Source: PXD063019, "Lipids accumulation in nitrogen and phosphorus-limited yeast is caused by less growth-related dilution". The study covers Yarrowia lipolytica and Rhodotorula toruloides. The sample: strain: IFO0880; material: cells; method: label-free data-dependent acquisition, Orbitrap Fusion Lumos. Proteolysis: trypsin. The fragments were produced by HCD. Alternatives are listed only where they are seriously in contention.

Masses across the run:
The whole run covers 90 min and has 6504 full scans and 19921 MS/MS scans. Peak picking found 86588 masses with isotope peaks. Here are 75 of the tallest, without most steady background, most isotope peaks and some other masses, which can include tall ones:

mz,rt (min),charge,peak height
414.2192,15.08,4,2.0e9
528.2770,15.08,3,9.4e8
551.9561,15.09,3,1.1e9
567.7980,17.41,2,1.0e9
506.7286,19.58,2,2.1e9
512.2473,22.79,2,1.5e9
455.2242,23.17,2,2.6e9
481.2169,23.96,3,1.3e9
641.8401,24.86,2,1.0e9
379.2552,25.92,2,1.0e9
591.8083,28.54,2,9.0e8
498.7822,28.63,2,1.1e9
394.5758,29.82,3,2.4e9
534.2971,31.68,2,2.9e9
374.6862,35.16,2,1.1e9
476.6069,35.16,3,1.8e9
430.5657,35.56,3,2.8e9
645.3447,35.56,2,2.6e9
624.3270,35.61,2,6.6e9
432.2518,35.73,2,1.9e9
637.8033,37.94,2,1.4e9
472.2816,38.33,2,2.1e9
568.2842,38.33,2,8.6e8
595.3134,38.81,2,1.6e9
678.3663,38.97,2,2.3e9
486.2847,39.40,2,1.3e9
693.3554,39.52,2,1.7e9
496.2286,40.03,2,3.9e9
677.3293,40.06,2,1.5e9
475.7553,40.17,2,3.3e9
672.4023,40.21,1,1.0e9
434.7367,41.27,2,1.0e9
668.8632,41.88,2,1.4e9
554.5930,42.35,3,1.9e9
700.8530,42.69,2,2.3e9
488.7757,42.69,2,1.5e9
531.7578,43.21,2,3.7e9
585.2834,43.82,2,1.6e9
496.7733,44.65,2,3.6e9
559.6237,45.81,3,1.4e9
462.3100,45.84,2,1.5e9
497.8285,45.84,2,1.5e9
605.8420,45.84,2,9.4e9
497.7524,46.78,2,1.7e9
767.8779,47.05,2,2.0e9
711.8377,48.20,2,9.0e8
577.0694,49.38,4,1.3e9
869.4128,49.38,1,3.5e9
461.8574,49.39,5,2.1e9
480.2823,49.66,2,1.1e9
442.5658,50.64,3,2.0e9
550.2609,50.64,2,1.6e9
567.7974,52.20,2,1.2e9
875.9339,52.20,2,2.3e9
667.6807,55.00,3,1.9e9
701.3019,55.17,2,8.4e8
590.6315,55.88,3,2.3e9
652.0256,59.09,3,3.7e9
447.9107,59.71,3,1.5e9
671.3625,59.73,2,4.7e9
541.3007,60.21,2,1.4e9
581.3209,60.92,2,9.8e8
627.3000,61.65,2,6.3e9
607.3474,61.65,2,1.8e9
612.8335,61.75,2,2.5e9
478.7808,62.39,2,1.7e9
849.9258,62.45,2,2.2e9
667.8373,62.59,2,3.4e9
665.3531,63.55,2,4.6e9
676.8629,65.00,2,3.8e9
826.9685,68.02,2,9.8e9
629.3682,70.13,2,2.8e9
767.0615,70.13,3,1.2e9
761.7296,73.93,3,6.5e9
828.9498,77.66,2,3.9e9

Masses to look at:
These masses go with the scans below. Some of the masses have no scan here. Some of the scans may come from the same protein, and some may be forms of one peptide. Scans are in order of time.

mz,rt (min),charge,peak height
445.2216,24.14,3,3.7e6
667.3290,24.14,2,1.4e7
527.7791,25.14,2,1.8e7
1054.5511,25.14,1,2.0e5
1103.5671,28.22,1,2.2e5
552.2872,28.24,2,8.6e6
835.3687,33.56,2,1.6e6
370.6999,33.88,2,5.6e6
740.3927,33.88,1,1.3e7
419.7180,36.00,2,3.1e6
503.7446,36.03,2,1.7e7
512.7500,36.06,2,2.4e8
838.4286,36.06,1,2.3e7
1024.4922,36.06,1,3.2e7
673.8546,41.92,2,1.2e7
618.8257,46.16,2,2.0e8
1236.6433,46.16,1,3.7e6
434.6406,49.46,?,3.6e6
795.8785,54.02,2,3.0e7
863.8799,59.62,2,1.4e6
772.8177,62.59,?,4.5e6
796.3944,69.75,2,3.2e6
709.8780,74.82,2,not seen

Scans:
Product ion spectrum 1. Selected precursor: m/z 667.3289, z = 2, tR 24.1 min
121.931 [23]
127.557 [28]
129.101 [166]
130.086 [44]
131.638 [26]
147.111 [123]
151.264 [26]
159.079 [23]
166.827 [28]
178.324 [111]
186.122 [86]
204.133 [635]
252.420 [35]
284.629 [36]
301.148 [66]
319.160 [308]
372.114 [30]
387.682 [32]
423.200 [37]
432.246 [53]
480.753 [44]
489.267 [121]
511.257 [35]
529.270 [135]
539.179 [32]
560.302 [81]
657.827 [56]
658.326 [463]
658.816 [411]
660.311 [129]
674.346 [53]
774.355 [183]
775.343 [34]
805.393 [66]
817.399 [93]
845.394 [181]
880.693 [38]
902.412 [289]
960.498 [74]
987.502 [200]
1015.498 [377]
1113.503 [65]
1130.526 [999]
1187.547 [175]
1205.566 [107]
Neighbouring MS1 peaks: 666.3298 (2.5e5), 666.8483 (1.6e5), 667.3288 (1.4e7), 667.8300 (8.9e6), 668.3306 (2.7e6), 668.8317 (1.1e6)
Leading candidate: RAATEMNAGLDGK
Probability: 0.99
Matched peaks:
121.931 [23] "unassigned"
127.557 [28] "unassigned"
129.101 [166] "y1-H2O"
130.086 [44] "y1-NH3"
131.638 [26] "unassigned"
147.111 [123] "y1"
151.264 [26] "unassigned"
159.079 [23] "unassigned"
166.827 [28] "unassigned"
178.324 [111] "unassigned"
186.122 [86] "y2-H2O"
204.133 [635] "y2"
252.420 [35] "unassigned"
284.629 [36] "unassigned"
301.148 [66] "y3-H2O"
319.160 [308] "y3"
372.114 [30] "unassigned"
387.682 [32] "b7^2"
423.200 [37] "b8^2"
432.246 [53] "y4"
480.753 [44] "unassigned"
489.267 [121] "y5"
511.257 [35] "b5-H2O"
529.270 [135] "b5"
539.179 [32] "unassigned"
560.302 [81] "y6"
657.827 [56] "unassigned"
658.326 [463] "precursor-H2O^2"
658.816 [411] "precursor-NH3^2"
660.311 [129] "b6"
674.346 [53] "y7"
774.355 [183] "b7"
775.343 [34] "unassigned"
805.393 [66] "y8"
817.399 [93] "a8"
845.394 [181] "b8"
880.693 [38] "unassigned"
902.412 [289] "b9"
960.498 [74] "unassigned"
987.502 [200] "a10"
1015.498 [377] "b10"
1113.503 [65] "b11-NH3"
1130.526 [999] "b11"
1187.547 [175] "b12"
1205.566 [107] "unassigned"

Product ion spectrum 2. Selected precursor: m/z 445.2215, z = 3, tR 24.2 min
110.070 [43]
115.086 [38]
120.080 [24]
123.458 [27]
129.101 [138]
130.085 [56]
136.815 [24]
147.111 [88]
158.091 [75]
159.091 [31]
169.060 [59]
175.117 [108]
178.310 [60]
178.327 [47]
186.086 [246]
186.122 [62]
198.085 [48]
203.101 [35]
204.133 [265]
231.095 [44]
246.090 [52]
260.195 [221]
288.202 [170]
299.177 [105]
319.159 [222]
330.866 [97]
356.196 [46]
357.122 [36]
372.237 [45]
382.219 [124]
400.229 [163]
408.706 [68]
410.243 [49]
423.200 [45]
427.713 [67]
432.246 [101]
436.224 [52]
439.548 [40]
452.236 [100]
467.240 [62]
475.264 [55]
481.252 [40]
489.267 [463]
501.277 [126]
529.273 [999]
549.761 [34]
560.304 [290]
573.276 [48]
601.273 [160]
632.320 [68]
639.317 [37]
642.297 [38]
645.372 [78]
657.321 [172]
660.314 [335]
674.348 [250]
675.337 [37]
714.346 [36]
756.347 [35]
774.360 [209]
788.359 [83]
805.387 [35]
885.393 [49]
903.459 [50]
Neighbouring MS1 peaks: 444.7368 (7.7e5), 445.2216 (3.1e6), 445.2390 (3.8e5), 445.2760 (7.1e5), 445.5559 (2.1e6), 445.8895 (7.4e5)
Same neutral mass as scan 1, at another charge and at about the same time. Shared peaks include scan 1's y1, y2, y3, y4, y5, y6, y7 and y8.
Leading candidate: RAATEMNAGLDGK
Probability: 0.99
Matched peaks:
110.070 [43] "unassigned"
115.086 [38] "unassigned"
120.080 [24] "unassigned"
123.458 [27] "unassigned"
129.101 [138] "y1-H2O"
130.085 [56] "y1-NH3"
136.815 [24] "unassigned"
147.111 [88] "y1"
158.091 [75] "int NA-CO"
159.091 [31] "unassigned"
169.060 [59] "unassigned"
175.117 [108] "unassigned"
178.310 [60] "unassigned"
178.327 [47] "unassigned"
186.086 [246] "int NA"
186.122 [62] "y2-H2O"
198.085 [48] "unassigned"
203.101 [35] "int TE-CO"
204.133 [265] "y2"
231.095 [44] "int TE"
246.090 [52] "int MN"
260.195 [221] "unassigned"
288.202 [170] "unassigned"
299.177 [105] "unassigned"
319.159 [222] "y3"
330.866 [97] "unassigned"
356.196 [46] "int NAGL"
357.122 [36] "unassigned"
372.237 [45] "a4"
382.219 [124] "b4-H2O"
400.229 [163] "b4"
408.706 [68] "unassigned"
410.243 [49] "unassigned"
423.200 [45] "b8^2"
427.713 [67] "unassigned"
432.246 [101] "y4"
436.224 [52] "unassigned"
439.548 [40] "precursor-NH3^3"
452.236 [100] "unassigned"
467.240 [62] "unassigned"
475.264 [55] "unassigned"
481.252 [40] "unassigned"
489.267 [463] "y5"
501.277 [126] "a5"
529.273 [999] "b5"
549.761 [34] "unassigned"
560.304 [290] "y6"
573.276 [48] "unassigned"
601.273 [160] "unassigned"
632.320 [68] "a6"
639.317 [37] "unassigned"
642.297 [38] "b6-H2O"
645.372 [78] "unassigned"
657.321 [172] "y7-NH3"
660.314 [335] "b6"
674.348 [250] "y7"
675.337 [37] "unassigned"
714.346 [36] "unassigned"
756.347 [35] "b7-H2O"
774.360 [209] "b7"
788.359 [83] "y8-NH3"
805.387 [35] "y8"
885.393 [49] "b9-NH3"
903.459 [50] "unassigned"

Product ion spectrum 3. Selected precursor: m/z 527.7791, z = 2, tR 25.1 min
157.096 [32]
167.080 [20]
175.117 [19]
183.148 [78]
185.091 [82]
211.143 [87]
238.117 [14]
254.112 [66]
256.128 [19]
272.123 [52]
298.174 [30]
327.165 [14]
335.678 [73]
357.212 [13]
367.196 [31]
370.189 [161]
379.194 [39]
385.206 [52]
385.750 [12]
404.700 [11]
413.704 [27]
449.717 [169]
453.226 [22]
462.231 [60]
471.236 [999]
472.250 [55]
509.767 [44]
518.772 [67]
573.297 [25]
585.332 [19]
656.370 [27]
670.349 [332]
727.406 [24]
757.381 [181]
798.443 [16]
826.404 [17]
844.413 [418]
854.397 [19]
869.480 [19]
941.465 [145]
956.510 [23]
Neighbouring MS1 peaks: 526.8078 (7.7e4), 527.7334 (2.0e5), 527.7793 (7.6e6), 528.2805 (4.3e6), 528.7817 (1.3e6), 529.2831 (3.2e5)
Leading candidate: IPSSPTPAER
Probability: 0.99
Matched peaks:
157.096 [32] "int PS-CO"
167.080 [20] "int PS-H2O"
175.117 [19] "y1"
183.148 [78] "a2"
185.091 [82] "int PS"
211.143 [87] "b2"
238.117 [14] "unassigned"
254.112 [66] "int PSS-H2O"
256.128 [19] "unassigned"
272.123 [52] "int PSS"
298.174 [30] "b3"
327.165 [14] "y6-NH3^2"
335.678 [73] "y6^2"
357.212 [13] "a4"
367.196 [31] "b4-H2O"
370.189 [161] "y7-H2O^2"
379.194 [39] "y7^2"
385.206 [52] "b4"
385.750 [12] "unassigned"
404.700 [11] "unassigned"
413.704 [27] "y8-H2O^2"
449.717 [169] "unassigned"
453.226 [22] "unassigned"
462.231 [60] "y9-H2O^2"
471.236 [999] "y9^2"
472.250 [55] "y4"
509.767 [44] "unassigned"
518.772 [67] "precursor-H2O^2"
573.297 [25] "y5"
585.332 [19] "unassigned"
656.370 [27] "unassigned"
670.349 [332] "y6"
727.406 [24] "unassigned"
757.381 [181] "y7"
798.443 [16] "unassigned"
826.404 [17] "y8-H2O"
844.413 [418] "y8"
854.397 [19] "unassigned"
869.480 [19] "unassigned"
941.465 [145] "y9"
956.510 [23] "unassigned"

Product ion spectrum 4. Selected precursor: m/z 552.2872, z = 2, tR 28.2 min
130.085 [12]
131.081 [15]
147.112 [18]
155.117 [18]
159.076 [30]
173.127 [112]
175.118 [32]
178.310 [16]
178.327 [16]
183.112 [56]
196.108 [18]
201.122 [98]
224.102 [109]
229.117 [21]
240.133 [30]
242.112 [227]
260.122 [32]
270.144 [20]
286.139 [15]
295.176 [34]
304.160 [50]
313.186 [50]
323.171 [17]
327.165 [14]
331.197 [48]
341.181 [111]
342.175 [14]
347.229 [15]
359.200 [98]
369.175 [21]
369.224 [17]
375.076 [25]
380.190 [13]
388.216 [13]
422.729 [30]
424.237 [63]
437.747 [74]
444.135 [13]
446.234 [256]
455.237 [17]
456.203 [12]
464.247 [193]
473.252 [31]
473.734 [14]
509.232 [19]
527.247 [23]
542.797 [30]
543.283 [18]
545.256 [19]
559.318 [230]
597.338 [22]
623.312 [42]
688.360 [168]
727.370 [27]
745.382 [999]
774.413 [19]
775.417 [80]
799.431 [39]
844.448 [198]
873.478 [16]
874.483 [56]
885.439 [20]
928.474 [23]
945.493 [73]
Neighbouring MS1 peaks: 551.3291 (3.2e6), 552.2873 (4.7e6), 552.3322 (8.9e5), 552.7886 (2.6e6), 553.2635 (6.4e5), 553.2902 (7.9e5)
Leading candidate: ASTVGEISPSR
Probability: 0.99
Matched peaks:
130.085 [12] "unassigned"
131.081 [15] "a2"
147.112 [18] "unassigned"
155.117 [18] "unassigned"
159.076 [30] "b2"
173.127 [112] "int TV-CO"
175.118 [32] "y1"
178.310 [16] "unassigned"
178.327 [16] "unassigned"
183.112 [56] "int TV-H2O"
196.108 [18] "unassigned"
201.122 [98] "int TV"
224.102 [109] "unassigned"
229.117 [21] "unassigned"
240.133 [30] "unassigned"
242.112 [227] "b3-H2O"
260.122 [32] "b3"
270.144 [20] "unassigned"
286.139 [15] "int VGE"
295.176 [34] "unassigned"
304.160 [50] "unassigned"
313.186 [50] "unassigned"
323.171 [17] "unassigned"
327.165 [14] "unassigned"
331.197 [48] "unassigned"
341.181 [111] "b4-H2O"
342.175 [14] "y3-NH3"
347.229 [15] "unassigned"
359.200 [98] "unassigned"
369.175 [21] "unassigned"
369.224 [17] "unassigned"
375.076 [25] "unassigned"
380.190 [13] "unassigned"
388.216 [13] "unassigned"
422.729 [30] "y8^2"
424.237 [63] "unassigned"
437.747 [74] "unassigned"
444.135 [13] "unassigned"
446.234 [256] "y4"
455.237 [17] "unassigned"
456.203 [12] "unassigned"
464.247 [193] "y9-H2O^2"
473.252 [31] "y9^2"
473.734 [14] "unassigned"
509.232 [19] "unassigned"
527.247 [23] "b6-H2O"
542.797 [30] "unassigned"
543.283 [18] "precursor-H2O^2"
545.256 [19] "b6"
559.318 [230] "y5"
597.338 [22] "unassigned"
623.312 [42] "unassigned"
688.360 [168] "y6"
727.370 [27] "unassigned"
745.382 [999] "unassigned"
774.413 [19] "unassigned"
775.417 [80] "unassigned"
799.431 [39] "unassigned"
844.448 [198] "y8"
873.478 [16] "unassigned"
874.483 [56] "unassigned"
885.439 [20] "unassigned"
928.474 [23] "y9-NH3"
945.493 [73] "y9"

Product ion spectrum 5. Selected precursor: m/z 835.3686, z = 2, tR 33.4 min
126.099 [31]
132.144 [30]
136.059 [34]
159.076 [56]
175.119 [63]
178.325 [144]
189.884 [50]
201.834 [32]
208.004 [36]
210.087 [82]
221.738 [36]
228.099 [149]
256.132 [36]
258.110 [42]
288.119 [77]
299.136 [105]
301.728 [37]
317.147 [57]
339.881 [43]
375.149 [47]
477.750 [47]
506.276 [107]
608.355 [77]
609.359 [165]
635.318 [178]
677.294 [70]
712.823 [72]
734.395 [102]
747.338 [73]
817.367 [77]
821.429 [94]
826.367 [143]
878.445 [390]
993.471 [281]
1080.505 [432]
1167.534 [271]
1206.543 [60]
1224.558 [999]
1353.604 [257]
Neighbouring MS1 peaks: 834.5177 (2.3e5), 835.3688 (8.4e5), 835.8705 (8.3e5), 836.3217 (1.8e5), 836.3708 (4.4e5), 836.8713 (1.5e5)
Leading candidate: ASSAEGSSDGSVEMTVR
Probability: 0.99
Matched peaks:
126.099 [31] "unassigned"
132.144 [30] "unassigned"
136.059 [34] "unassigned"
159.076 [56] "b2"
175.119 [63] "y1"
178.325 [144] "unassigned"
189.884 [50] "unassigned"
201.834 [32] "unassigned"
208.004 [36] "unassigned"
210.087 [82] "unassigned"
221.738 [36] "unassigned"
228.099 [149] "b3-H2O"
256.132 [36] "unassigned"
258.110 [42] "int AEG"
288.119 [77] "int SAE"
299.136 [105] "b4-H2O"
301.728 [37] "unassigned"
317.147 [57] "b4"
339.881 [43] "unassigned"
375.149 [47] "unassigned"
477.750 [47] "unassigned"
506.276 [107] "y4"
608.355 [77] "unassigned"
609.359 [165] "unassigned"
635.318 [178] "y5"
677.294 [70] "unassigned"
712.823 [72] "y14^2"
734.395 [102] "y6"
747.338 [73] "y15-H2O^2"
817.367 [77] "unassigned"
821.429 [94] "y7"
826.367 [143] "precursor-H2O^2"
878.445 [390] "y8"
993.471 [281] "y9"
1080.505 [432] "y10"
1167.534 [271] "y11"
1206.543 [60] "y12-H2O"
1224.558 [999] "y12"
1353.604 [257] "y13"

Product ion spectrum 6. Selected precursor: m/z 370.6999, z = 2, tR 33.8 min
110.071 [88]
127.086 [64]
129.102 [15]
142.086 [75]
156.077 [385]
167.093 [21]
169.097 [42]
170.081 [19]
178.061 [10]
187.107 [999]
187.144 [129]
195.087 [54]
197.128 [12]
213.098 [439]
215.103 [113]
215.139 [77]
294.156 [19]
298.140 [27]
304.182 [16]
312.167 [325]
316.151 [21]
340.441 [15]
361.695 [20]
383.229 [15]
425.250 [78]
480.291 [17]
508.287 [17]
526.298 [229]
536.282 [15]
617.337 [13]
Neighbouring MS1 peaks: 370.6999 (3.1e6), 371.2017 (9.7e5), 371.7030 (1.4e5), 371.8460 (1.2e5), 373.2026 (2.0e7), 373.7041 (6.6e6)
Leading candidate: DVTIVGH
Probability: 0.99
Matched peaks:
110.071 [88] "Imm-H"
127.086 [64] "unassigned"
129.102 [15] "unassigned"
142.086 [75] "unassigned"
156.077 [385] "y1"
167.093 [21] "unassigned"
169.097 [42] "unassigned"
170.081 [19] "unassigned"
178.061 [10] "unassigned"
187.107 [999] "a2"
187.144 [129] "int TI-CO"
195.087 [54] "y2-H2O"
197.128 [12] "int TI-H2O"
213.098 [439] "y2"
215.103 [113] "b2"
215.139 [77] "int TI"
294.156 [19] "y3-H2O"
298.140 [27] "b3-H2O"
304.182 [16] "y6-H2O^2"
312.167 [325] "y3"
316.151 [21] "b3"
340.441 [15] "unassigned"
361.695 [20] "precursor-H2O^2"
383.229 [15] "unassigned"
425.250 [78] "y4"
480.291 [17] "unassigned"
508.287 [17] "y5-H2O"
526.298 [229] "y5"
536.282 [15] "unassigned"
617.337 [13] "unassigned"

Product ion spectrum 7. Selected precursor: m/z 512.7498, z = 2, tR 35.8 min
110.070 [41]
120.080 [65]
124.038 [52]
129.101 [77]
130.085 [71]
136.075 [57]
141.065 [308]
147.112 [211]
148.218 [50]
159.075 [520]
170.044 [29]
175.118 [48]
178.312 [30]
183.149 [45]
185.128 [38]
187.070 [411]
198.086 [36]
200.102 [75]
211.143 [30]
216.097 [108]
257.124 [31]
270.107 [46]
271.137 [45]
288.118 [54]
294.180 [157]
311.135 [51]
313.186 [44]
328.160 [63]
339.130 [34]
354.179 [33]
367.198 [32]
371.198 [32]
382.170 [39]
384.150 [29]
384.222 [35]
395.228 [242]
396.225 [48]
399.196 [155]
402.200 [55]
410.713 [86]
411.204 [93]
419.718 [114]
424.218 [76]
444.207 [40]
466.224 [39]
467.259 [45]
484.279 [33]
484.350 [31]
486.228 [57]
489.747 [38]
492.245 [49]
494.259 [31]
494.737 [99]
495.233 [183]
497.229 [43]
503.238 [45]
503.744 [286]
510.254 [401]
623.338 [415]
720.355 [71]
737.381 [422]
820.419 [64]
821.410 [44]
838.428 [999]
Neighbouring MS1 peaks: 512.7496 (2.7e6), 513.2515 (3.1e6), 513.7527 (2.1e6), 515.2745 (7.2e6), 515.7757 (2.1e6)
Leading candidate: GETNLDTFK
Probability: 0.99
Matched peaks:
110.070 [41] "unassigned"
120.080 [65] "Imm-F"
124.038 [52] "unassigned"
129.101 [77] "y1-H2O"
130.085 [71] "y1-NH3"
136.075 [57] "unassigned"
141.065 [308] "unassigned"
147.112 [211] "y1"
148.218 [50] "unassigned"
159.075 [520] "a2"
170.044 [29] "unassigned"
175.118 [48] "unassigned"
178.312 [30] "unassigned"
183.149 [45] "unassigned"
185.128 [38] "unassigned"
187.070 [411] "b2"
198.086 [36] "int TN-H2O"
200.102 [75] "unassigned"
211.143 [30] "unassigned"
216.097 [108] "int TN"
257.124 [31] "unassigned"
270.107 [46] "b3-H2O"
271.137 [45] "unassigned"
288.118 [54] "b3"
294.180 [157] "y2"
311.135 [51] "unassigned"
313.186 [44] "unassigned"
328.160 [63] "unassigned"
339.130 [34] "unassigned"
354.179 [33] "unassigned"
367.198 [32] "unassigned"
371.198 [32] "unassigned"
382.170 [39] "unassigned"
384.150 [29] "b4-H2O"
384.222 [35] "unassigned"
395.228 [242] "y3"
396.225 [48] "unassigned"
399.196 [155] "unassigned"
402.200 [55] "unassigned"
410.713 [86] "y7-H2O^2"
411.204 [93] "y7-NH3^2"
419.718 [114] "y7^2"
424.218 [76] "unassigned"
444.207 [40] "int TNLD"
466.224 [39] "unassigned"
467.259 [45] "unassigned"
484.279 [33] "unassigned"
484.350 [31] "unassigned"
486.228 [57] "unassigned"
489.747 [38] "unassigned"
492.245 [49] "y4-H2O"
494.259 [31] "unassigned"
494.737 [99] "unassigned"
495.233 [183] "unassigned"
497.229 [43] "b5-H2O"
503.238 [45] "unassigned"
503.744 [286] "precursor-H2O^2"
510.254 [401] "y4"
623.338 [415] "y5"
720.355 [71] "y6-NH3"
737.381 [422] "y6"
820.419 [64] "y7-H2O"
821.410 [44] "unassigned"
838.428 [999] "y7"

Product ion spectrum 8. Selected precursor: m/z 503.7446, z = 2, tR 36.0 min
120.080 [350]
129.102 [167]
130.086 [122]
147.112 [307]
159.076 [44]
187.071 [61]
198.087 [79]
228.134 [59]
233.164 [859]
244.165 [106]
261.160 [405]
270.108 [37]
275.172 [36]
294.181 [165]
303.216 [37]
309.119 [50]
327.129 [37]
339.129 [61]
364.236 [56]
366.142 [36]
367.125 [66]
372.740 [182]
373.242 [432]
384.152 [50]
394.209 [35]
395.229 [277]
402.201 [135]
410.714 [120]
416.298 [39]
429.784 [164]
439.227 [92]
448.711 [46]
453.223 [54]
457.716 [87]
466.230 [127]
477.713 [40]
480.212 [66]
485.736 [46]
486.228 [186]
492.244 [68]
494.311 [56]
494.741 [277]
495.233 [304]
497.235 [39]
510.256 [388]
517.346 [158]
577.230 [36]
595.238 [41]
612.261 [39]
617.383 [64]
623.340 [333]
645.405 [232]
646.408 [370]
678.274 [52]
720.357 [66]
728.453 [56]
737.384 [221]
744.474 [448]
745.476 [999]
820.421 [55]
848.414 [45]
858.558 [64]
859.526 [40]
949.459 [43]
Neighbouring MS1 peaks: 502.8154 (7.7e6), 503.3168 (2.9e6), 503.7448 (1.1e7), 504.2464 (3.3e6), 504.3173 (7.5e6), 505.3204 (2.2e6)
Against scan 7, the neutral mass is about 18.01 Da lighter. Shared peaks include scan 7's b2, y1, y2, y3, y4, y5 and y6. Moved by the same mass, divided by the ion's charge: scan 7's b3 to 270.108, y7 to 820.421, y7^2 to 410.714.
Leading candidate: GET[Dehydrated]NLDTFK
Probability: 0.90
Matched peaks:
120.080 [350] "Imm-F"
129.102 [167] "y1-H2O"
130.086 [122] "y1-NH3"
147.112 [307] "y1"
159.076 [44] "a2"
187.071 [61] "b2"
198.087 [79] "unassigned"
228.134 [59] "unassigned"
233.164 [859] "unassigned"
244.165 [106] "unassigned"
261.160 [405] "unassigned"
270.108 [37] "b3"
275.172 [36] "unassigned"
294.181 [165] "y2"
303.216 [37] "unassigned"
309.119 [50] "int ET[Dehydrated]N-H2O"
327.129 [37] "int ET[Dehydrated]N"
339.129 [61] "unassigned"
364.236 [56] "unassigned"
366.142 [36] "b4-H2O"
367.125 [66] "b4-NH3"
372.740 [182] "unassigned"
373.242 [432] "unassigned"
384.152 [50] "b4"
394.209 [35] "unassigned"
395.229 [277] "y3"
402.201 [135] "y7-NH3^2"
410.714 [120] "y7^2"
416.298 [39] "unassigned"
429.784 [164] "unassigned"
439.227 [92] "unassigned"
448.711 [46] "unassigned"
453.223 [54] "unassigned"
457.716 [87] "unassigned"
466.230 [127] "y8-H2O^2"
477.713 [40] "unassigned"
480.212 [66] "b5-NH3"
485.736 [46] "unassigned"
486.228 [186] "unassigned"
492.244 [68] "y4-H2O"
494.311 [56] "unassigned"
494.741 [277] "precursor-H2O^2"
495.233 [304] "precursor-NH3^2"
497.235 [39] "b5"
510.256 [388] "y4"
517.346 [158] "unassigned"
577.230 [36] "unassigned"
595.238 [41] "b6-NH3"
612.261 [39] "b6"
617.383 [64] "unassigned"
623.340 [333] "y5"
645.405 [232] "unassigned"
646.408 [370] "unassigned"
678.274 [52] "unassigned"
720.357 [66] "y6-NH3"
728.453 [56] "unassigned"
737.384 [221] "y6"
744.474 [448] "unassigned"
745.476 [999] "unassigned"
820.421 [55] "y7"
848.414 [45] "unassigned"
858.558 [64] "unassigned"
859.526 [40] "unassigned"
949.459 [43] "y8"

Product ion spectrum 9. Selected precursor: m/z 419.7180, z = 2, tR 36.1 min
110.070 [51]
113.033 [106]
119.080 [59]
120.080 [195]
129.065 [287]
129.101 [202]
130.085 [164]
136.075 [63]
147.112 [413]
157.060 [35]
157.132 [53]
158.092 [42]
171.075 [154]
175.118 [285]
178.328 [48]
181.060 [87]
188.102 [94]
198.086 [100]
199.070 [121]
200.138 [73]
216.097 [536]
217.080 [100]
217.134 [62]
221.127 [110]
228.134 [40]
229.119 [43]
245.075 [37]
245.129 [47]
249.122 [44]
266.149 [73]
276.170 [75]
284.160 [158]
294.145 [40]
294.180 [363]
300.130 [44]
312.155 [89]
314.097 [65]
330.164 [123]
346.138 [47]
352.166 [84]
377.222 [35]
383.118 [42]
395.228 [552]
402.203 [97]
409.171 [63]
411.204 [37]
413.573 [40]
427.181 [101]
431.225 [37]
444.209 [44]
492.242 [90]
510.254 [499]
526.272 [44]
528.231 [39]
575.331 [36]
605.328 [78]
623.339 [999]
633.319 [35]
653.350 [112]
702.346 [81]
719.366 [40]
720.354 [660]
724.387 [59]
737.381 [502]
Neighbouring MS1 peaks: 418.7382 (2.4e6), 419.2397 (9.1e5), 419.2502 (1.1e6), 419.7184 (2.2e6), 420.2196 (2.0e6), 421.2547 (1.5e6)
Relative to scan 7, this peptide measures about 186.06 Da lighter. Shared peaks include scan 7's y1, y2, y3, y4, y5 and y6.
Leading candidate: TNLDTFK
Probability: 0.99
Matched peaks:
110.070 [51] "unassigned"
113.033 [106] "unassigned"
119.080 [59] "unassigned"
120.080 [195] "Imm-F"
129.065 [287] "unassigned"
129.101 [202] "y1-H2O"
130.085 [164] "y1-NH3"
136.075 [63] "unassigned"
147.112 [413] "y1"
157.060 [35] "unassigned"
157.132 [53] "unassigned"
158.092 [42] "unassigned"
171.075 [154] "unassigned"
175.118 [285] "unassigned"
178.328 [48] "unassigned"
181.060 [87] "unassigned"
188.102 [94] "a2"
198.086 [100] "b2-H2O"
199.070 [121] "b2-NH3"
200.138 [73] "int NL-CO"
216.097 [536] "b2"
217.080 [100] "int DT"
217.134 [62] "unassigned"
221.127 [110] "int TF-CO"
228.134 [40] "int NL"
229.119 [43] "int LD"
245.075 [37] "unassigned"
245.129 [47] "unassigned"
249.122 [44] "int TF"
266.149 [73] "unassigned"
276.170 [75] "y2-H2O"
284.160 [158] "unassigned"
294.145 [40] "unassigned"
294.180 [363] "y2"
300.130 [44] "unassigned"
312.155 [89] "b3-NH3"
314.097 [65] "unassigned"
330.164 [123] "int LDT"
346.138 [47] "unassigned"
352.166 [84] "unassigned"
377.222 [35] "y3-H2O"
383.118 [42] "unassigned"
395.228 [552] "y3"
402.203 [97] "unassigned"
409.171 [63] "unassigned"
411.204 [37] "precursor-NH3^2"
413.573 [40] "unassigned"
427.181 [101] "b4-NH3"
431.225 [37] "unassigned"
444.209 [44] "b4"
492.242 [90] "y4-H2O"
510.254 [499] "y4"
526.272 [44] "unassigned"
528.231 [39] "b5-NH3"
575.331 [36] "unassigned"
605.328 [78] "y5-H2O"
623.339 [999] "y5"
633.319 [35] "unassigned"
653.350 [112] "unassigned"
702.346 [81] "unassigned"
719.366 [40] "y6-H2O"
720.354 [660] "y6-NH3"
724.387 [59] "unassigned"
737.381 [502] "y6"

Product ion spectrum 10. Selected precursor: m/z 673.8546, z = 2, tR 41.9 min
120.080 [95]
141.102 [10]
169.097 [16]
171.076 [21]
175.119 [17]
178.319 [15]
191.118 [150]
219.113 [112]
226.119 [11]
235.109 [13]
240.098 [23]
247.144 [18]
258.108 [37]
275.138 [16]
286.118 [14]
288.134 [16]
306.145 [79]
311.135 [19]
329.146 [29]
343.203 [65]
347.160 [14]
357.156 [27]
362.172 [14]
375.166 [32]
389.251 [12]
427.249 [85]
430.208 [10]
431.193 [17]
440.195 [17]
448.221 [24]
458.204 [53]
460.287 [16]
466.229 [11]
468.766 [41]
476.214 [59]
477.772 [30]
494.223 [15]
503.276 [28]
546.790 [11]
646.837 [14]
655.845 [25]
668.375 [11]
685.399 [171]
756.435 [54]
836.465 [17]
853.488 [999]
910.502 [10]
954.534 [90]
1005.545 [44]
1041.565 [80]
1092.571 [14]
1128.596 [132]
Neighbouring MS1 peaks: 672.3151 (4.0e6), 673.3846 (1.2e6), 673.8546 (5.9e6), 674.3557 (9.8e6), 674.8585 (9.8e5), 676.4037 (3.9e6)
Leading candidate: AFSSTPAPQATLR
Probability: 0.99
Matched peaks:
120.080 [95] "Imm-F"
141.102 [10] "int PA-CO"
169.097 [16] "int PA"
171.076 [21] "unassigned"
175.119 [17] "y1"
178.319 [15] "unassigned"
191.118 [150] "a2"
219.113 [112] "b2"
226.119 [11] "int PQ"
235.109 [13] "int FS"
240.098 [23] "unassigned"
247.144 [18] "unassigned"
258.108 [37] "unassigned"
275.138 [16] "unassigned"
286.118 [14] "unassigned"
288.134 [16] "b3-H2O"
306.145 [79] "b3"
311.135 [19] "unassigned"
329.146 [29] "unassigned"
343.203 [65] "y6^2"
347.160 [14] "unassigned"
357.156 [27] "unassigned"
362.172 [14] "unassigned"
375.166 [32] "b4-H2O"
389.251 [12] "y3"
427.249 [85] "y8^2"
430.208 [10] "unassigned"
431.193 [17] "unassigned"
440.195 [17] "unassigned"
448.221 [24] "unassigned"
458.204 [53] "unassigned"
460.287 [16] "y4"
466.229 [11] "a5"
468.766 [41] "y9-H2O^2"
476.214 [59] "b5-H2O"
477.772 [30] "y9^2"
494.223 [15] "b5"
503.276 [28] "unassigned"
546.790 [11] "unassigned"
646.837 [14] "unassigned"
655.845 [25] "unassigned"
668.375 [11] "y6-NH3"
685.399 [171] "y6"
756.435 [54] "y7"
836.465 [17] "y8-NH3"
853.488 [999] "y8"
910.502 [10] "unassigned"
954.534 [90] "y9"
1005.545 [44] "unassigned"
1041.565 [80] "y10"
1092.571 [14] "unassigned"
1128.596 [132] "y11"

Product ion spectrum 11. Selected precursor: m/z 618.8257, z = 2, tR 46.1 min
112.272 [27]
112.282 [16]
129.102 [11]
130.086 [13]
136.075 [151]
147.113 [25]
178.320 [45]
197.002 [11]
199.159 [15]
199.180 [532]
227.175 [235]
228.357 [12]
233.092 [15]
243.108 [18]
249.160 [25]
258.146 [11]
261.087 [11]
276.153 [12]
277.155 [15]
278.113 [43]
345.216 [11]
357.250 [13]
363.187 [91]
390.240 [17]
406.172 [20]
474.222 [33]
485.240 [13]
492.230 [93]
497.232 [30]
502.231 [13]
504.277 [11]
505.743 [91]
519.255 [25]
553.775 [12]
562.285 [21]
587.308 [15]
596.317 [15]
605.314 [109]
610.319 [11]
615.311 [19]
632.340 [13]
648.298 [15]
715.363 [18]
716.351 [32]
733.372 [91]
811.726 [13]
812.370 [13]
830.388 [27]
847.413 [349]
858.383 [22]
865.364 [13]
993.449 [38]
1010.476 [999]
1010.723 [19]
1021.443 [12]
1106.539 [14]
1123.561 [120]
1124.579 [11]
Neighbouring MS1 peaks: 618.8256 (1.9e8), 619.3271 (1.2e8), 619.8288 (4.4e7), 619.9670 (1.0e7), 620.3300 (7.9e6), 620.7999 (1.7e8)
Leading candidate: LLYNQLESEK
Probability: 0.99
Matched peaks:
112.272 [27] "unassigned"
112.282 [16] "unassigned"
129.102 [11] "y1-H2O"
130.086 [13] "y1-NH3"
136.075 [151] "Imm-Y"
147.113 [25] "y1"
178.320 [45] "unassigned"
197.002 [11] "unassigned"
199.159 [15] "unassigned"
199.180 [532] "a2"
227.175 [235] "b2"
228.357 [12] "unassigned"
233.092 [15] "unassigned"
243.108 [18] "int NQ"
249.160 [25] "int LY-CO"
258.146 [11] "y2-H2O"
261.087 [11] "unassigned"
276.153 [12] "y2"
277.155 [15] "int LY"
278.113 [43] "int YN"
345.216 [11] "unassigned"
357.250 [13] "unassigned"
363.187 [91] "y3"
390.240 [17] "b3"
406.172 [20] "int YNQ"
474.222 [33] "y4-H2O"
485.240 [13] "unassigned"
492.230 [93] "y4"
497.232 [30] "y8-NH3^2"
502.231 [13] "unassigned"
504.277 [11] "b4"
505.743 [91] "y8^2"
519.255 [25] "int LYNQ"
553.775 [12] "y9-NH3^2"
562.285 [21] "y9^2"
587.308 [15] "y5-H2O"
596.317 [15] "unassigned"
605.314 [109] "y5"
610.319 [11] "precursor-NH3^2"
615.311 [19] "b5-NH3"
632.340 [13] "b5"
648.298 [15] "unassigned"
715.363 [18] "y6-H2O"
716.351 [32] "y6-NH3"
733.372 [91] "y6"
811.726 [13] "unassigned"
812.370 [13] "unassigned"
830.388 [27] "y7-NH3"
847.413 [349] "y7"
858.383 [22] "unassigned"
865.364 [13] "unassigned"
993.449 [38] "y8-NH3"
1010.476 [999] "y8"
1010.723 [19] "unassigned"
1021.443 [12] "unassigned"
1106.539 [14] "y9-NH3"
1123.561 [120] "y9"
1124.579 [11] "unassigned"

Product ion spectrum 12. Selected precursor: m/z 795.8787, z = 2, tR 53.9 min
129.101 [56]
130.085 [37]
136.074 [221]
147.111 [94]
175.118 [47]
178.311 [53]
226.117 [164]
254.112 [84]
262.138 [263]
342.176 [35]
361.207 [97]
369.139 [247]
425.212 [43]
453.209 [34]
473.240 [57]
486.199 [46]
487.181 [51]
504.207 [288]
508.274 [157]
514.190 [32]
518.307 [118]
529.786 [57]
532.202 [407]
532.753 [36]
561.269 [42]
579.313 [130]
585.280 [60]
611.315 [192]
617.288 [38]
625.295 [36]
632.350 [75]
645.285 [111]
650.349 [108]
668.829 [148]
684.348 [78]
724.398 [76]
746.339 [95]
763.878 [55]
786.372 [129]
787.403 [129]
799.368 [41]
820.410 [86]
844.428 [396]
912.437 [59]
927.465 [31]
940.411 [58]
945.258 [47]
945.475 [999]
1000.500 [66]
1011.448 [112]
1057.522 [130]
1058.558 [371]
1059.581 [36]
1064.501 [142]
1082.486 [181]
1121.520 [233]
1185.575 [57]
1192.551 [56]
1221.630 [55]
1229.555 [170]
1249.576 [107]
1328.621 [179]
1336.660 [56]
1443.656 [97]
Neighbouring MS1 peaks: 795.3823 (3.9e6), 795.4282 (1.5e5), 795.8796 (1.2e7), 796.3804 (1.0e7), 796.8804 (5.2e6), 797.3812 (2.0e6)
Leading candidate: VGGQGAGPM[Oxidation]GMNPFVR
Probability: 0.90
Matched peaks:
129.101 [56] "a2"
130.085 [37] "unassigned"
136.074 [221] "unassigned"
147.111 [94] "unassigned"
175.118 [47] "y1"
178.311 [53] "unassigned"
226.117 [164] "unassigned"
254.112 [84] "unassigned"
262.138 [263] "unassigned"
342.176 [35] "b4"
361.207 [97] "unassigned"
369.139 [247] "unassigned"
425.212 [43] "unassigned"
453.209 [34] "b6-NH3"
473.240 [57] "unassigned"
486.199 [46] "unassigned"
487.181 [51] "unassigned"
504.207 [288] "unassigned"
508.274 [157] "unassigned"
514.190 [32] "unassigned"
518.307 [118] "y4"
529.786 [57] "unassigned"
532.202 [407] "unassigned"
532.753 [36] "y9^2"
561.269 [42] "y10^2"
579.313 [130] "unassigned"
585.280 [60] "unassigned"
611.315 [192] "unassigned"
617.288 [38] "unassigned"
625.295 [36] "y12^2"
632.350 [75] "y5"
645.285 [111] "unassigned"
650.349 [108] "unassigned"
668.829 [148] "unassigned"
684.348 [78] "unassigned"
724.398 [76] "unassigned"
746.339 [95] "y15^2"
763.878 [55] "precursor-CH4SO^2"
786.372 [129] "unassigned"
787.403 [129] "unassigned"
799.368 [41] "unassigned"
820.410 [86] "y7"
844.428 [396] "unassigned"
912.437 [59] "unassigned"
927.465 [31] "unassigned"
940.411 [58] "unassigned"
945.258 [47] "unassigned"
945.475 [999] "unassigned"
1000.500 [66] "y9-CH4SO"
1011.448 [112] "unassigned"
1057.522 [130] "y10-CH4SO"
1058.558 [371] "unassigned"
1059.581 [36] "unassigned"
1064.501 [142] "y9"
1082.486 [181] "unassigned"
1121.520 [233] "y10"
1185.575 [57] "y12-CH4SO"
1192.551 [56] "y11"
1221.630 [55] "unassigned"
1229.555 [170] "unassigned"
1249.576 [107] "y12"
1328.621 [179] "unassigned"
1336.660 [56] "unassigned"
1443.656 [97] "unassigned"

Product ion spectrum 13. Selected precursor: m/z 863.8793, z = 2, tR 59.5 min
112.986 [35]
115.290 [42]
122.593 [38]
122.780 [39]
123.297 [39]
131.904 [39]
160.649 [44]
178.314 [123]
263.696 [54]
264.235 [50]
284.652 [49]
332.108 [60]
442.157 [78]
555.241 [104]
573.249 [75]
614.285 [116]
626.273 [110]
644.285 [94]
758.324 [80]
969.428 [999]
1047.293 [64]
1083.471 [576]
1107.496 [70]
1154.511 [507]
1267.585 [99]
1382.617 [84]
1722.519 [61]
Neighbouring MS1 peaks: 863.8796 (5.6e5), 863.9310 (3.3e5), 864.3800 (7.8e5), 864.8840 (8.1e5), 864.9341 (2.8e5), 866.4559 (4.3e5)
Leading candidate: GATDDLANPEEFEYR
Probability: 0.90
Matched peaks:
112.986 [35] "unassigned"
115.290 [42] "unassigned"
122.593 [38] "unassigned"
122.780 [39] "unassigned"
123.297 [39] "unassigned"
131.904 [39] "unassigned"
160.649 [44] "unassigned"
178.314 [123] "unassigned"
263.696 [54] "unassigned"
264.235 [50] "unassigned"
284.652 [49] "unassigned"
332.108 [60] "int TDD"
442.157 [78] "b5-H2O"
555.241 [104] "b6-H2O"
573.249 [75] "b6"
614.285 [116] "y4"
626.273 [110] "b7-H2O"
644.285 [94] "b7"
758.324 [80] "b8"
969.428 [999] "y7"
1047.293 [64] "unassigned"
1083.471 [576] "y8"
1107.496 [70] "unassigned"
1154.511 [507] "y9"
1267.585 [99] "y10"
1382.617 [84] "y11"
1722.519 [61] "unassigned"

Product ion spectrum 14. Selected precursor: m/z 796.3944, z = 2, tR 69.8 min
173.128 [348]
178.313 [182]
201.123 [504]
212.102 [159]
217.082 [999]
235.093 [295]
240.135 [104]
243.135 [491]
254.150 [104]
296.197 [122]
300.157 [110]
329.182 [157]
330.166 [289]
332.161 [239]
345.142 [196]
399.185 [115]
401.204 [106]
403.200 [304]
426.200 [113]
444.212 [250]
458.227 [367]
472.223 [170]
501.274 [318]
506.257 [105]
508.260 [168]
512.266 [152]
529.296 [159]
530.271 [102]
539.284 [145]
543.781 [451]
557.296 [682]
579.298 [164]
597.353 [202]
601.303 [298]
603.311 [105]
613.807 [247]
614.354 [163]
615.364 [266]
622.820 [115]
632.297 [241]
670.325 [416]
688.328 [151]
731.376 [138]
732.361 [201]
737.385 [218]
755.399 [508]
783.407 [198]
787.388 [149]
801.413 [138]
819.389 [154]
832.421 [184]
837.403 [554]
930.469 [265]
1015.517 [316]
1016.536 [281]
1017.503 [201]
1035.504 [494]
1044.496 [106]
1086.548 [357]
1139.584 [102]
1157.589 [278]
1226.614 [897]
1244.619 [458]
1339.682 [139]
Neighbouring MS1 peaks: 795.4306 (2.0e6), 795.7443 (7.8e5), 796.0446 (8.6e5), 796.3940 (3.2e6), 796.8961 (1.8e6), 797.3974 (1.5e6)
Leading candidate: VTGADLPTPYAASLES
Probability: 0.50
Other contenders: VTGADIPTPYAASLES - 0.50
Matched peaks, taking the likeliest candidate:
173.128 [348] "a2"
178.313 [182] "unassigned"
201.123 [504] "b2"
212.102 [159] "unassigned"
217.082 [999] "y2-H2O"
235.093 [295] "y2"
240.135 [104] "b3-H2O"
243.135 [491] "int LE"
254.150 [104] "unassigned"
296.197 [122] "unassigned"
300.157 [110] "int ADL"
329.182 [157] "b4"
330.166 [289] "y3-H2O"
332.161 [239] "int PYA"
345.142 [196] "int TGAD"
399.185 [115] "unassigned"
401.204 [106] "int ASLE"
403.200 [304] "int PYAA"
426.200 [113] "b5-H2O"
444.212 [250] "b5"
458.227 [367] "unassigned"
472.223 [170] "unassigned"
501.274 [318] "unassigned"
506.257 [105] "unassigned"
508.260 [168] "unassigned"
512.266 [152] "unassigned"
529.296 [159] "unassigned"
530.271 [102] "unassigned"
539.284 [145] "b6-H2O"
543.781 [451] "unassigned"
557.296 [682] "b6"
579.298 [164] "unassigned"
597.353 [202] "unassigned"
601.303 [298] "int PTPYAA"
603.311 [105] "unassigned"
613.807 [247] "unassigned"
614.354 [163] "unassigned"
615.364 [266] "unassigned"
622.820 [115] "unassigned"
632.297 [241] "unassigned"
670.325 [416] "unassigned"
688.328 [151] "unassigned"
731.376 [138] "unassigned"
732.361 [201] "unassigned"
737.385 [218] "b8-H2O"
755.399 [508] "b8"
783.407 [198] "unassigned"
787.388 [149] "precursor-H2O^2"
801.413 [138] "unassigned"
819.389 [154] "y8-H2O"
832.421 [184] "unassigned"
837.403 [554] "y8"
930.469 [265] "unassigned"
1015.517 [316] "b10"
1016.536 [281] "unassigned"
1017.503 [201] "y10-H2O"
1035.504 [494] "y10"
1044.496 [106] "unassigned"
1086.548 [357] "b11"
1139.584 [102] "b12-H2O"
1157.589 [278] "b12"
1226.614 [897] "b13-H2O"
1244.619 [458] "b13"
1339.682 [139] "b14-H2O"

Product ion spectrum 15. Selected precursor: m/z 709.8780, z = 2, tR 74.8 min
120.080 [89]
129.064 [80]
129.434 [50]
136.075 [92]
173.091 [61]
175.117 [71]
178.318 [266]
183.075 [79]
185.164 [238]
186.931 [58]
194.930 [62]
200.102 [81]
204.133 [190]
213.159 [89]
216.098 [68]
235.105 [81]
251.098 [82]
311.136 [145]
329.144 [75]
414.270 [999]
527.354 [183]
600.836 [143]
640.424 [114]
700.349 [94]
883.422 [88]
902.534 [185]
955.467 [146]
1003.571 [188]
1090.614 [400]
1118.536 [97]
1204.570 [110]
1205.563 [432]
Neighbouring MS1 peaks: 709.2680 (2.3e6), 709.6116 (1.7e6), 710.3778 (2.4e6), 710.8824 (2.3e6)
Leading candidate: EAQSTDFLLPIGK
Probability: 0.99
Matched peaks:
120.080 [89] "Imm-F"
129.064 [80] "unassigned"
129.434 [50] "unassigned"
136.075 [92] "unassigned"
173.091 [61] "a2"
175.117 [71] "unassigned"
178.318 [266] "unassigned"
183.075 [79] "b2-H2O"
185.164 [238] "unassigned"
186.931 [58] "unassigned"
194.930 [62] "unassigned"
200.102 [81] "int AQ"
204.133 [190] "y2"
213.159 [89] "unassigned"
216.098 [68] "int QS"
235.105 [81] "unassigned"
251.098 [82] "unassigned"
311.136 [145] "b3-H2O"
329.144 [75] "b3"
414.270 [999] "y4"
527.354 [183] "y5"
600.836 [143] "y11-H2O^2"
640.424 [114] "unassigned"
700.349 [94] "unassigned"
883.422 [88] "unassigned"
902.534 [185] "y8"
955.467 [146] "unassigned"
1003.571 [188] "y9"
1090.614 [400] "y10"
1118.536 [97] "unassigned"
1204.570 [110] "unassigned"
1205.563 [432] "unassigned"

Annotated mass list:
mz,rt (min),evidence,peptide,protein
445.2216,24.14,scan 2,RAATEMNAGLDGK,Ubiquitin-activating enzyme E1 1 (A0A0K3CEN8)
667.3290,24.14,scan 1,RAATEMNAGLDGK,Ubiquitin-activating enzyme E1 1 (A0A0K3CEN8)
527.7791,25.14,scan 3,IPSSPTPAER,non-specific serine/threonine protein kinase (A0A0K3CLD7)
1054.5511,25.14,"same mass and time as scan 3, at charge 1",IPSSPTPAER,non-specific serine/threonine protein kinase (A0A0K3CLD7)
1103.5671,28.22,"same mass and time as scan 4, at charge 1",ASTVGEISPSR,non-specific serine/threonine protein kinase (A0A0K3CLD7)
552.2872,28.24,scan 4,ASTVGEISPSR,non-specific serine/threonine protein kinase (A0A0K3CLD7)
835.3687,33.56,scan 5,ASSAEGSSDGSVEMTVR,Pyruvate dehydrogenase E1 component subunit beta (A0A061AJ92)
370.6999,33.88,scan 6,DVTIVGH,Pyruvate dehydrogenase E1 component subunit beta (A0A061AJ92)
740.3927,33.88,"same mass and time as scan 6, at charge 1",DVTIVGH,Pyruvate dehydrogenase E1 component subunit beta (A0A061AJ92)
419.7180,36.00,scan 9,TNLDTFK,Ubiquitin-activating enzyme E1 1 (A0A0K3CEN8)
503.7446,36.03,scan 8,GET[Dehydrated]NLDTFK,Ubiquitin-activating enzyme E1 1 (A0A0K3CEN8)
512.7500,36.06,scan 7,GETNLDTFK,Ubiquitin-activating enzyme E1 1 (A0A0K3CEN8)
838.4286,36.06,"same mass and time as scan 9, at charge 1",TNLDTFK,Ubiquitin-activating enzyme E1 1 (A0A0K3CEN8)
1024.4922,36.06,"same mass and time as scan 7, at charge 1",GETNLDTFK,Ubiquitin-activating enzyme E1 1 (A0A0K3CEN8)
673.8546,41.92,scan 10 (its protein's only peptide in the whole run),AFSSTPAPQATLR,ATP synthase subunit gamma (A0A061B2X6) (rests on one peptide)
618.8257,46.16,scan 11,LLYNQLESEK,BY PROTMAP: gi|647401354|emb|CDR47528.1| RHTO0S14e04896g1_1 [Rhodosporidium toruloides] (A0A0K3C7H8)
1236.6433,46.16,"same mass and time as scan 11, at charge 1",LLYNQLESEK,BY PROTMAP: gi|647401354|emb|CDR47528.1| RHTO0S14e04896g1_1 [Rhodosporidium toruloides] (A0A0K3C7H8)
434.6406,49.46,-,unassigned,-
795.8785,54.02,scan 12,VGGQGAGPM[Oxidation]GMNPFVR,BY PROTMAP: gi|647401354|emb|CDR47528.1| RHTO0S14e04896g1_1 [Rhodosporidium toruloides] (A0A0K3C7H8)
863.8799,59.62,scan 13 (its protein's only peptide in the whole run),GATDDLANPEEFEYR,receptor protein-tyrosine kinase (A0A0K3CEN5) (rests on one peptide)
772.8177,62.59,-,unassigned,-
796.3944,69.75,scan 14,VTGADLPTPYAASLES (I or L uncertain),Pyruvate dehydrogenase E1 component subunit beta (A0A061AJ92)
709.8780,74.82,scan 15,EAQSTDFLLPIGK,Pyruvate dehydrogenase E1 component subunit beta (A0A061AJ92)

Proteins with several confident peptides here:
- Scans 1, 2, 7, 8 and 9: 3 peptides of Ubiquitin-activating enzyme E1 1 (FGENESH: predicted gene_2.686, A0A0K3CEN8). These scans cover residues 497-509 and 742-750 of its 1023 residues.
- Scans 3 and 4: 2 peptides of non-specific serine/threonine protein kinase (FGENESH: predicted gene_9.472, A0A0K3CLD7). These scans cover residues 449-458 and 1283-1293 of its 1627 residues.
- Scans 5, 6, 14 and 15: 4 peptides of Pyruvate dehydrogenase E1 component subunit beta (RHTO0S_02e11936g, A0A061AJ92). These scans cover residues 63-79, 258-270, 279-285 and 369-384 of its 404 residues.
- Scans 11 and 12: 2 peptides of BY PROTMAP: gi|647401354|emb|CDR47528.1| RHTO0S14e04896g1_1 [Rhodosporidium toruloides] (FGENESH: predicted gene_2.699, A0A0K3C7H8). These scans cover residues 276-291 and 399-408 of its 435 residues.